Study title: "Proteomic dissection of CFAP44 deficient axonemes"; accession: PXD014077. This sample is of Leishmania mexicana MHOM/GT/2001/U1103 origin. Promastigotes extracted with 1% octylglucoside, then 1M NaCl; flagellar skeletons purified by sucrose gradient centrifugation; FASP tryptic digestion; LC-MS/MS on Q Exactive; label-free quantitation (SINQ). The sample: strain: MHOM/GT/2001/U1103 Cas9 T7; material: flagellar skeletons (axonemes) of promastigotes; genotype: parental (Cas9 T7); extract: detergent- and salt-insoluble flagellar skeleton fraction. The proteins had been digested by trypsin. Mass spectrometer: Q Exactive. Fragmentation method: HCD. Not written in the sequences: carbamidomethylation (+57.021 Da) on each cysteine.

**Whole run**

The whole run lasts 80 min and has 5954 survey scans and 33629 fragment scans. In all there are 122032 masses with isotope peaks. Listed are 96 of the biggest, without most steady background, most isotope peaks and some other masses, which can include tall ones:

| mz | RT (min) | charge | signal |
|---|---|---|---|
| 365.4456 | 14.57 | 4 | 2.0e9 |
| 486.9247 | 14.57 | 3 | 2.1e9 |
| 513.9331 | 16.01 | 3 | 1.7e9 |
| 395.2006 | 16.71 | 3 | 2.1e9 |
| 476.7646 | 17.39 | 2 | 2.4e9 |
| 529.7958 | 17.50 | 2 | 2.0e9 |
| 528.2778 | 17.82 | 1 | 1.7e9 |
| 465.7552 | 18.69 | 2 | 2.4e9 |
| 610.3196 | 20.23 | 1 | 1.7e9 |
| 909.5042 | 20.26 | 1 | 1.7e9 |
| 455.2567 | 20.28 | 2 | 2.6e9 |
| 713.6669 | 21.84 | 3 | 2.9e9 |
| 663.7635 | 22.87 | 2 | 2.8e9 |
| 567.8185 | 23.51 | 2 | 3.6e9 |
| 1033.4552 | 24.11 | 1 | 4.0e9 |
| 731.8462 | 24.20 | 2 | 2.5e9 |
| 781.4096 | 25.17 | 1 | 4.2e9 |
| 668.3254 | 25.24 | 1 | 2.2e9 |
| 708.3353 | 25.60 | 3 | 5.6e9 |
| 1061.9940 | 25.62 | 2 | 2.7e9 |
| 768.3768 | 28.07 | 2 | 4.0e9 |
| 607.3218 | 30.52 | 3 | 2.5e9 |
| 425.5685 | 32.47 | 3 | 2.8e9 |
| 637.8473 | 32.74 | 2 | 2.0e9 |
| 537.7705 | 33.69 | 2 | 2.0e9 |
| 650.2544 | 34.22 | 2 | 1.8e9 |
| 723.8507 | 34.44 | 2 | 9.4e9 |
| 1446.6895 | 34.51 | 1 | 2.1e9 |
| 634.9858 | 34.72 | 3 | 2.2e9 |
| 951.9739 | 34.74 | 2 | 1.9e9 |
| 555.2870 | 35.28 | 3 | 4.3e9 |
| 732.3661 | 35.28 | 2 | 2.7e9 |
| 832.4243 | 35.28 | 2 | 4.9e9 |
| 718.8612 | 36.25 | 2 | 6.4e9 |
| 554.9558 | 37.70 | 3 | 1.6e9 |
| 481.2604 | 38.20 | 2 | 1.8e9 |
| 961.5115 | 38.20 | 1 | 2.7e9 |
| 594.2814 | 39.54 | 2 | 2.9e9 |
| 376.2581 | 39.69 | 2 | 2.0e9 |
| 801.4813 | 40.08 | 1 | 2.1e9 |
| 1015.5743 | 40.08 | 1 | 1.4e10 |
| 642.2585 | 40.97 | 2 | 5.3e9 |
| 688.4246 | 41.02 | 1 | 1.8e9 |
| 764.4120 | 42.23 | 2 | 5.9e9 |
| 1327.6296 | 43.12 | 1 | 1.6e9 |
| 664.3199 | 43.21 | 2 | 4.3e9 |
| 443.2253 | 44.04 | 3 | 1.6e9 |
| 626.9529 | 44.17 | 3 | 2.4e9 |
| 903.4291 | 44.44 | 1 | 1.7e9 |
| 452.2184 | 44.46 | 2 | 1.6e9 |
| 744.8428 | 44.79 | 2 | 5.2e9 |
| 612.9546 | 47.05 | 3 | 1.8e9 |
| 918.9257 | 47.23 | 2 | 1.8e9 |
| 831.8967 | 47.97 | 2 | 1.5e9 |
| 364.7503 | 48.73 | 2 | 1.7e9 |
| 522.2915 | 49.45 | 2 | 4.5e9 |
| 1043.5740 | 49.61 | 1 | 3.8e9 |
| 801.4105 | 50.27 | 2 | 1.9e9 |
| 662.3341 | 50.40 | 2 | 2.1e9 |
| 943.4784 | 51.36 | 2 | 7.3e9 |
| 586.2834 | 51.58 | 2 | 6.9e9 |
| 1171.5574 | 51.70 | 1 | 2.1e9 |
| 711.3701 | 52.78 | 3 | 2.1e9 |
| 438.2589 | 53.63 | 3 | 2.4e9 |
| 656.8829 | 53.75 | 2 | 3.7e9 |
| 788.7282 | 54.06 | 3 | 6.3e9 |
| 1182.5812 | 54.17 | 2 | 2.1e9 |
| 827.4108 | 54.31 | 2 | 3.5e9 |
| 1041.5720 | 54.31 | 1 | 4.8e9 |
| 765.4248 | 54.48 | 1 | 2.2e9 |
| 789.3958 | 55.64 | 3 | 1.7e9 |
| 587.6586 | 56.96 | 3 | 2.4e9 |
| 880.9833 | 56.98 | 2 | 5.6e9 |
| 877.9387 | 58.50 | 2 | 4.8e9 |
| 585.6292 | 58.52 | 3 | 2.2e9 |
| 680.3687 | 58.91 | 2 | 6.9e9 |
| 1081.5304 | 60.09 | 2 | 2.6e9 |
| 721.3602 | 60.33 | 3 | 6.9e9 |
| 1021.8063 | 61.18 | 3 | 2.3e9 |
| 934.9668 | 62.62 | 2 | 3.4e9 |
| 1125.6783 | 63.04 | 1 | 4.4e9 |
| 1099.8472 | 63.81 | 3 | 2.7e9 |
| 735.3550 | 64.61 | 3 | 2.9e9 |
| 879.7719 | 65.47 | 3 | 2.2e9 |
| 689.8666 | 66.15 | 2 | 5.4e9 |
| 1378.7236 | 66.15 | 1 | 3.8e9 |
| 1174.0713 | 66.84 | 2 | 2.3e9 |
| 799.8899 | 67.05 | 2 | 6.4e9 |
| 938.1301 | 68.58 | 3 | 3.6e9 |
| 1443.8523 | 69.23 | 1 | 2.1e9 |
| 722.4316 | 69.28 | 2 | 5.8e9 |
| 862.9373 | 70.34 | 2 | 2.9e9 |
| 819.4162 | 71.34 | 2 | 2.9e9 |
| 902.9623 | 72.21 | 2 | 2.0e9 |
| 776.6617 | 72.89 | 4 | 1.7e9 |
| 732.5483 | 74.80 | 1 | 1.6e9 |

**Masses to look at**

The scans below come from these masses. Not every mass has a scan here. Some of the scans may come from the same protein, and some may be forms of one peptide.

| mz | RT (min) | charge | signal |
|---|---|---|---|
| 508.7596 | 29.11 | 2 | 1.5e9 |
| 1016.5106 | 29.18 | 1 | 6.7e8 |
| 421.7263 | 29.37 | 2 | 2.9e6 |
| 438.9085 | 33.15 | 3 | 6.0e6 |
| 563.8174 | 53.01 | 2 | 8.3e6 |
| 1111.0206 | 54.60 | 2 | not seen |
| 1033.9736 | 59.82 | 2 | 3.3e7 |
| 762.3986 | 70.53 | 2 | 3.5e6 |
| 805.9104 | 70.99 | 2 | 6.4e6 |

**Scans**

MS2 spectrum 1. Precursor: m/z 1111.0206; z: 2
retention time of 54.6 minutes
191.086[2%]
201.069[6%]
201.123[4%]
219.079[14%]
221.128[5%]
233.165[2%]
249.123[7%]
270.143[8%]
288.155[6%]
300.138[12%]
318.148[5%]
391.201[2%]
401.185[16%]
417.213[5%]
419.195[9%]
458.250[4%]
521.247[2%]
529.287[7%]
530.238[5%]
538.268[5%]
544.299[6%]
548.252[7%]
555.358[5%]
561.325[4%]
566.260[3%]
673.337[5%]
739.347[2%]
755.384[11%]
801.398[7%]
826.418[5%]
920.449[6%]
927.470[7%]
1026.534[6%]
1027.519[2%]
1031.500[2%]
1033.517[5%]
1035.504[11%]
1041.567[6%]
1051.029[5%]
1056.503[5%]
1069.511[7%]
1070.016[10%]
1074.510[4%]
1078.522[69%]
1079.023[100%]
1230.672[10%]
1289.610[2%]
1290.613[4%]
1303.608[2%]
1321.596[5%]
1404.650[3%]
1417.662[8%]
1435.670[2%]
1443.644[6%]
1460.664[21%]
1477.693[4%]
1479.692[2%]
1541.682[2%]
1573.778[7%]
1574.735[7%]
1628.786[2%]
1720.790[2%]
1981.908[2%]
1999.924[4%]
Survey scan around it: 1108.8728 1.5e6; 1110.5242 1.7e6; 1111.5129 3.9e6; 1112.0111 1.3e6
Fragment assignments:
- y(12), 1541.68
- b(2), 219.08
- b(3), 318.15
- b(4), 419.20
- b(5), 566.26
- y(4)-64, 561.33
- y(12)-64, 1477.69
- b(2)-18, 201.07
- b(3)-18, 300.14
- b(4)-18, 401.19
- b(5)-18, 548.25
- b(12)-17, 1321.60
- b(17)-64, 1981.91
- a(2), 191.09
- a(4), 391.20
- a(5), 538.27
- p-64^2, 1078.52
- p-64^2 iso1, 1079.02
Top candidate: MSVTFIGNNTCIQEM[Oxidation]FRR isolated at M+1 - 85% / other - 15%
From: Tubulin beta chain (LMXM_32_0794, E9B3R4)

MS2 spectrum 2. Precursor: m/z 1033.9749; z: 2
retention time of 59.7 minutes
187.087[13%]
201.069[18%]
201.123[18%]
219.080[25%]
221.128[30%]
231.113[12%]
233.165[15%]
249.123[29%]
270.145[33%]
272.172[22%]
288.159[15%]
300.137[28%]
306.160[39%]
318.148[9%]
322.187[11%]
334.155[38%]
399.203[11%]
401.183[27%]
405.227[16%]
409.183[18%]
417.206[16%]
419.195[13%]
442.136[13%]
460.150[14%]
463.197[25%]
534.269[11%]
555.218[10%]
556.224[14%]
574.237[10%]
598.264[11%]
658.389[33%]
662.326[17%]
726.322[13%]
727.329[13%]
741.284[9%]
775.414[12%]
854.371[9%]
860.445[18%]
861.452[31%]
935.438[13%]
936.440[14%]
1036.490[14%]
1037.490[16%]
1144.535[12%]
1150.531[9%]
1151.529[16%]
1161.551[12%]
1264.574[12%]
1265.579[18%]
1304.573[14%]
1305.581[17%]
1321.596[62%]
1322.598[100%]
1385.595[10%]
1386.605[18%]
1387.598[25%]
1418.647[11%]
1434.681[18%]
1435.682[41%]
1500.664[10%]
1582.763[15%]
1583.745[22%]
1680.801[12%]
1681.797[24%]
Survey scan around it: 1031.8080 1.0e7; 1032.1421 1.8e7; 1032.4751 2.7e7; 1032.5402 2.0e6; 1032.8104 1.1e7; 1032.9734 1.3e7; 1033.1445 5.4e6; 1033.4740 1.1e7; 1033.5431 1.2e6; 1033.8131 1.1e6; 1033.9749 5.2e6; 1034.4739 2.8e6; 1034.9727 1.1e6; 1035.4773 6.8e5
Fragment assignments:
- y(2), 322.19
- y(4), 598.26
- y(5), 726.32
- y(11), 1385.60
- b(2), 219.08
- b(3), 318.15
- b(4), 419.20
- y(3)-64, 405.23
- y(4)-64, 534.27
- y(5)-64, 662.33
- y(6)-64, 775.41
- y(7)-64, 935.44
- y(8)-64, 1036.49
- y(9)-64, 1150.53
- y(10)-64, 1264.57
- y(12)-64, 1434.68
- b(2)-18, 201.07
- b(3)-18, 300.14
- b(4)-18, 401.18
- b(12)-17, 1321.60
- y(5) iso1, 727.33
- y(7)-64 iso1, 936.44
- y(8)-64 iso1, 1037.49
- y(9)-64 iso1, 1151.53
- y(10)-64 iso1, 1265.58
- b(12)-17 iso1, 1322.60
- y(11) iso1, 1386.61
- y(11) iso2, 1387.60
- y(12)-64 iso1, 1435.68
Top candidate: MSVTFIGNNTCIQEM[Oxidation]FR isolated at M+3 - 90%
From: Tubulin beta chain (LMXM_32_0794, E9B3R4)

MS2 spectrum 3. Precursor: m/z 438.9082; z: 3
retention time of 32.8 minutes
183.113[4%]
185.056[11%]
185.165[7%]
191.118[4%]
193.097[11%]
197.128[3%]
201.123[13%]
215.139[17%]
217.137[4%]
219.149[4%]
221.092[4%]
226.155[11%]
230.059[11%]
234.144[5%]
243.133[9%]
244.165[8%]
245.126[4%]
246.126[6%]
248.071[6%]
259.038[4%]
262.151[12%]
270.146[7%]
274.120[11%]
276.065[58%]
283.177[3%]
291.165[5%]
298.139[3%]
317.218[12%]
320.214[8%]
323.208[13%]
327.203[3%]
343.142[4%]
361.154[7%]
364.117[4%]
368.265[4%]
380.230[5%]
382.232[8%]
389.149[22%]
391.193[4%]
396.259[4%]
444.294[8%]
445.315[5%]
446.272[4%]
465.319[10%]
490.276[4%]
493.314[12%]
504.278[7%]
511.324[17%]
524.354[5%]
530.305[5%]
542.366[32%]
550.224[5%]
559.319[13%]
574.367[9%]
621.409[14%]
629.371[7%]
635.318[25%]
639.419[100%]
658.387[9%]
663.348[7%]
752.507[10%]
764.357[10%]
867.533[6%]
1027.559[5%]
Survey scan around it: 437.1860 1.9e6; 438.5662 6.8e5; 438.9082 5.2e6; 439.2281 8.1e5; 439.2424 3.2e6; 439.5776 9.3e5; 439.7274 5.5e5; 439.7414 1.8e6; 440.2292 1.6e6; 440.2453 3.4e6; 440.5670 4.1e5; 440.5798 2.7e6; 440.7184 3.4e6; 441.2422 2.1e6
Fragment assignments:
- y(3), 317.22
- y(4), 445.32
- y(5), 542.37
- y(6), 639.42
- y(6)^2, 320.21
- y(7), 752.51
- y(8), 867.53
- y(9), 1027.56
- b(3)-18, 270.15
- PKG internal, 283.18
- PPK internal, 323.21
- SIC-18 internal, 343.14
- SIC internal, 361.15
- PPKG internal, 380.23
- ICD internal, 389.15
- PKGL internal, 396.26
- PPKGL internal, 493.31
Top candidate: SSICDIPPKGLK - 98%
From: Tubulin beta chain (LMXM_32_0794, E9B3R4)

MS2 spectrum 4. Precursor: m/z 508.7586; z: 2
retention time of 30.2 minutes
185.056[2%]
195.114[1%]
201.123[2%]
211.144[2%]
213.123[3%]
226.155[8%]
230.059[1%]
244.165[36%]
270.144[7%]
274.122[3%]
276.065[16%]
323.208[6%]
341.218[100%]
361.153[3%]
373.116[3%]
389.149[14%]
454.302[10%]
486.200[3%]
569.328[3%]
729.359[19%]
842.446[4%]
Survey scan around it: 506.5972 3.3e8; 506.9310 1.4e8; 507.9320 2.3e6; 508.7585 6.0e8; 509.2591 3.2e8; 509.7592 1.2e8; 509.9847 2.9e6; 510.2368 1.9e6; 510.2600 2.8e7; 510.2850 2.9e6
Against scan 3, this peptide measures about 298.20 Da lighter. Shifted by that mass: that scan's y(5) to 244.17 (y(2) here), y(6) to 341.22 (y(3) here), y(7) to 454.30 (y(4) here), y(8) to 569.33 (y(5) here), y(9) to 729.36 (y(6) here).
Fragment assignments:
- y(2), 244.17
- y(3), 341.22
- y(4), 454.30
- y(5), 569.33
- y(6), 729.36
- y(7), 842.45
- y(2)-18, 226.16
- y(3)-18, 323.21
- b(3)-18, 270.14
- PP internal, 195.11
- SI internal, 201.12
- IP internal, 211.14
- IC internal, 274.12
- CD internal, 276.07
- SIC internal, 361.15
- ICD internal, 389.15
- CDIP internal, 486.20
Top candidate: SSICDIPPK - 99%
From: Tubulin beta chain (LMXM_32_0794, E9B3R4)

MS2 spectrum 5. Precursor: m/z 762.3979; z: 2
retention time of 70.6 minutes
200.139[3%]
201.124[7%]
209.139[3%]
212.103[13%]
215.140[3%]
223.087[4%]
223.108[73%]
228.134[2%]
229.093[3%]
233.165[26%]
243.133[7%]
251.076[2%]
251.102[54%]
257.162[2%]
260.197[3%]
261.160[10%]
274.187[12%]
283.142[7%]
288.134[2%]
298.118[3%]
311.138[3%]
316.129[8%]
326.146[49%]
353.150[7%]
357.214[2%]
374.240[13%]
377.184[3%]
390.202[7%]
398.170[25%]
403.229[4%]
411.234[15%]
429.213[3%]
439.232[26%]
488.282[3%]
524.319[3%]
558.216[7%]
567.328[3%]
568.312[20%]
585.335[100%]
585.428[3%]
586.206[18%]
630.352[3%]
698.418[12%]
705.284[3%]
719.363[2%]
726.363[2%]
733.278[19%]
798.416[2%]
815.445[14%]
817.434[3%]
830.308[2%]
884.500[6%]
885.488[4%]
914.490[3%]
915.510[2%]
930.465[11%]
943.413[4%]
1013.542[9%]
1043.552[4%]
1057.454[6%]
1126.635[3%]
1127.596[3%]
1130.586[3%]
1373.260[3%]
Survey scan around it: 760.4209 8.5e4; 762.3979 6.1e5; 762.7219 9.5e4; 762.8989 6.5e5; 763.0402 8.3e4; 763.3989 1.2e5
Fragment assignments:
- y(2), 260.20
- y(3), 374.24
- y(4), 488.28
- y(5), 585.34
- y(6), 698.42
- y(7), 884.50
- y(8), 1013.54
- y(9), 1126.64
- b(2), 251.10
- b(3), 398.17
- y(3)-17, 357.21
- y(5)-17, 568.31
- a(2), 223.11
- NI-28 internal, 200.14
- PN internal, 212.10
- IE-28 internal, 215.14
- NI internal, 228.13
- NN internal, 229.09
- FI-28 internal, 233.17
- IE internal, 243.13
- FI internal, 261.16
- YF-28 internal, 283.14
- EW-28 internal, 288.13
- EW-18 internal, 298.12
- YF internal, 311.14
- EW internal, 316.13
- PNN internal, 326.15
- FIE internal, 390.20
- IEW internal, 429.21
- IPNN internal, 439.23
Top candidate: SYFIEWIPNNIK - 99%
From: Tubulin beta chain (LMXM_32_0794, E9B3R4)

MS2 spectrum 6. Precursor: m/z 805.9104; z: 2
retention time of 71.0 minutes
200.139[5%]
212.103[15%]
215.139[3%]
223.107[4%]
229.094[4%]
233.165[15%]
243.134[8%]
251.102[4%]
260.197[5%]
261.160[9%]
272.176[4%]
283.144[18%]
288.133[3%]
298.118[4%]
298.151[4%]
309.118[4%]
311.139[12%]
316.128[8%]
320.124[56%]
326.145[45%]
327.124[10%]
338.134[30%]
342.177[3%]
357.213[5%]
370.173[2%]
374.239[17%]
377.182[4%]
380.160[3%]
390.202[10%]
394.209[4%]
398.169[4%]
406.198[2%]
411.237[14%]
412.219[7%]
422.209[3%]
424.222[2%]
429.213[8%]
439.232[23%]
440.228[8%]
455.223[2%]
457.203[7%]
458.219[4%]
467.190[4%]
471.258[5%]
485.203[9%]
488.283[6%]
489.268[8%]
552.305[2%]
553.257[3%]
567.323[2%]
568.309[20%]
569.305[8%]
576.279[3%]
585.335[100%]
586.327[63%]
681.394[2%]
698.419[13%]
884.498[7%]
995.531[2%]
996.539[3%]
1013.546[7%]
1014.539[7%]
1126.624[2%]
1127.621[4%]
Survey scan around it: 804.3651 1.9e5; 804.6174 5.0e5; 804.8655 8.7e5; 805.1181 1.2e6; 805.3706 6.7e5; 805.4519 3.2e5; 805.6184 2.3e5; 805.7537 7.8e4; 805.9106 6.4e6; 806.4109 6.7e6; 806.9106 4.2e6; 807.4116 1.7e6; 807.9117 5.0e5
Relative to scan 5, this peptide measures about 87.02 Da heavier. The peaks in common include scan 5's y(2), y(3), y(4), y(5), y(6), y(7), y(8) and y(9). Moved by the same mass: scan 5's b(2) to 338.13 (b(3) here), b(3) to 485.20 (b(4) here).
Fragment assignments:
- y(2), 260.20
- y(3), 374.24
- y(4), 488.28
- y(5), 585.34
- y(6), 698.42
- y(7), 884.50
- y(8), 1013.55
- y(9), 1126.62
- b(3), 338.13
- b(4), 485.20
- y(3)-17, 357.21
- y(4)-17, 471.26
- y(5)-17, 568.31
- y(6)-17, 681.39
- y(8)-18, 995.53
- b(3)-18, 320.12
- b(4)-18, 467.19
- PN internal, 212.10
- IE-28 internal, 215.14
- SY-28 internal, 223.11
- NN internal, 229.09
- FI-28 internal, 233.17
- IE internal, 243.13
- SY internal, 251.10
- FI internal, 261.16
- YF-28 internal, 283.14
- EW-28 internal, 288.13
- EW-18 internal, 298.12
- YF internal, 311.14
- EW internal, 316.13
- PNN internal, 326.15
- NNI internal, 342.18
- SYF-18 internal, 380.16
- FIE internal, 390.20
- SYF internal, 398.17
- YFI internal, 424.22
- IEW internal, 429.21
- IPNN internal, 439.23
- FIEW internal, 576.28
- y(8)-18 iso1, 996.54
Top candidate: SSYFIEWIPNNIK - 99%
From: Tubulin beta chain (LMXM_32_0794, E9B3R4)

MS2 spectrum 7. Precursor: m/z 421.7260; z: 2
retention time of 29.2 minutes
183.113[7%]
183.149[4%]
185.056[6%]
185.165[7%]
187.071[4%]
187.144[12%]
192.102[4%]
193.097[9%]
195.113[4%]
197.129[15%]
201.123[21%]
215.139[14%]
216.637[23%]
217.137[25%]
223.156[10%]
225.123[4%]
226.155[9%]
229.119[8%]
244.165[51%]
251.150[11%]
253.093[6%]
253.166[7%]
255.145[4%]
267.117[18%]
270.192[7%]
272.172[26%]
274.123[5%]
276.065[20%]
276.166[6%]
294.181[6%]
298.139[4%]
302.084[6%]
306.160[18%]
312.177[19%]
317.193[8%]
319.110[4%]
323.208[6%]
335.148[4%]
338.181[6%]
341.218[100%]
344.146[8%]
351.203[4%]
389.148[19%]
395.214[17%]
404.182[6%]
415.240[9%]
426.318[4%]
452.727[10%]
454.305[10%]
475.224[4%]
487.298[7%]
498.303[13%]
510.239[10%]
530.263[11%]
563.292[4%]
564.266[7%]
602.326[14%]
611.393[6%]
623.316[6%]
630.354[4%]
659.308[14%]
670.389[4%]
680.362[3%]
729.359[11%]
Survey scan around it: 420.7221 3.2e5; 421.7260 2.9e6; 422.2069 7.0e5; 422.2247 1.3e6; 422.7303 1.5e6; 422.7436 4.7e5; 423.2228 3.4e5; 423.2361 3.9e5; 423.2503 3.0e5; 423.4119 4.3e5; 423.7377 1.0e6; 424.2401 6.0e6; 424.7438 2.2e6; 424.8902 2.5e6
Relative to scan 4, this peptide measures about 174.07 Da lighter. Recurring here: that scan's y(2), y(3), y(4) and y(6).
Fragment assignments:
- y(2), 244.17
- y(3), 341.22
- y(4), 454.31
- y(6), 729.36
- b(2), 274.12
- b(3), 389.15
- y(2)-18, 226.16
- y(3)-18, 323.21
- y(5)-18^2, 276.17
Top candidate: ICDIPPK - 95%
From: Tubulin beta chain (LMXM_32_0794, E9B3R4)

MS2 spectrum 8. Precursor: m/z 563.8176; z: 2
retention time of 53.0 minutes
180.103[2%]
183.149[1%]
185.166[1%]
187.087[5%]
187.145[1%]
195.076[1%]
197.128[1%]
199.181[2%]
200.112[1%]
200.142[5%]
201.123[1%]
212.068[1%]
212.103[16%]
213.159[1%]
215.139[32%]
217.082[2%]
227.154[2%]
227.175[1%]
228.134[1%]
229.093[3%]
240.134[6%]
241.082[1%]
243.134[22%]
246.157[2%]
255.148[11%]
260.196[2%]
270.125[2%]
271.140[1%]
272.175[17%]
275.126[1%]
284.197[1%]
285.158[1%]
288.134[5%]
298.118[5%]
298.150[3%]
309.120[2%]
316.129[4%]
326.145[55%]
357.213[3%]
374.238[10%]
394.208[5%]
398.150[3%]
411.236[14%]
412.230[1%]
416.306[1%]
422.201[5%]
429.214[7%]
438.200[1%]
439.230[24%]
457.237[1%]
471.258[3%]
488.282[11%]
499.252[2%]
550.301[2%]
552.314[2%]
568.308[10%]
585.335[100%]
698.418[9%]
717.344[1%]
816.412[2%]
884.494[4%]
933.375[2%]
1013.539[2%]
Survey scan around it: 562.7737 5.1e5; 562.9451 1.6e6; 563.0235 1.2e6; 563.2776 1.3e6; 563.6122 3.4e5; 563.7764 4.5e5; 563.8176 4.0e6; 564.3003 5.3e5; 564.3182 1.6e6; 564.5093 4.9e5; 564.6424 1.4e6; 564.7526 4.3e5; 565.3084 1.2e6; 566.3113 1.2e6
Compared with scan 5, this peptide measures about 397.16 Da lighter. Recurring here: that scan's y(2), y(3), y(4), y(5), y(6), y(7) and y(8).
Fragment assignments:
- y(2), 260.20
- y(3), 374.24
- y(4), 488.28
- y(5), 585.34
- y(6), 698.42
- y(7), 884.49
- y(8), 1013.54
- b(2), 243.13
- b(3), 429.21
- y(3)-17, 357.21
- y(4)-17, 471.26
- y(5)-17, 568.31
- a(2), 215.14
- PN internal, 212.10
- NI internal, 228.13
- NN internal, 229.09
- EW-28 internal, 288.13
- EW-18 internal, 298.12
- EW internal, 316.13
- PNN internal, 326.15
- IPNN internal, 439.23
Top candidate: IEWIPNNIK - 99%
From: Tubulin beta chain (LMXM_32_0794, E9B3R4)

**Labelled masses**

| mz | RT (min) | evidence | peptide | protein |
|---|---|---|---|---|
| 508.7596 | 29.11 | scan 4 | SSICDIPPK | Tubulin beta chain (E9B3R4) |
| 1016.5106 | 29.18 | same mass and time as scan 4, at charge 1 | SSICDIPPK | Tubulin beta chain (E9B3R4) |
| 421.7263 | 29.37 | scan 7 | ICDIPPK | Tubulin beta chain (E9B3R4) |
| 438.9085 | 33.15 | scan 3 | SSICDIPPKGLK | Tubulin beta chain (E9B3R4) |
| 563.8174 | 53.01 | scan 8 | IEWIPNNIK | Tubulin beta chain (E9B3R4) |
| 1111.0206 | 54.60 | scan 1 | MSVTFIGNNTCIQEM[Oxidation]FRR isolated at M+1 | Tubulin beta chain (E9B3R4) |
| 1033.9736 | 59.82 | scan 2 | MSVTFIGNNTCIQEM[Oxidation]FR isolated at M+3 | Tubulin beta chain (E9B3R4) |
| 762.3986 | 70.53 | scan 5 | SYFIEWIPNNIK | Tubulin beta chain (E9B3R4) |
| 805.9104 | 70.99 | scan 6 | SSYFIEWIPNNIK | Tubulin beta chain (E9B3R4) |

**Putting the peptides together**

- Scans 1, 2, 3, 4, 5, 6, 7 and 8: 8 peptides of Tubulin beta chain (LMXM_32_0794, E9B3R4). These scans cover residues 388-430 of its 493 residues.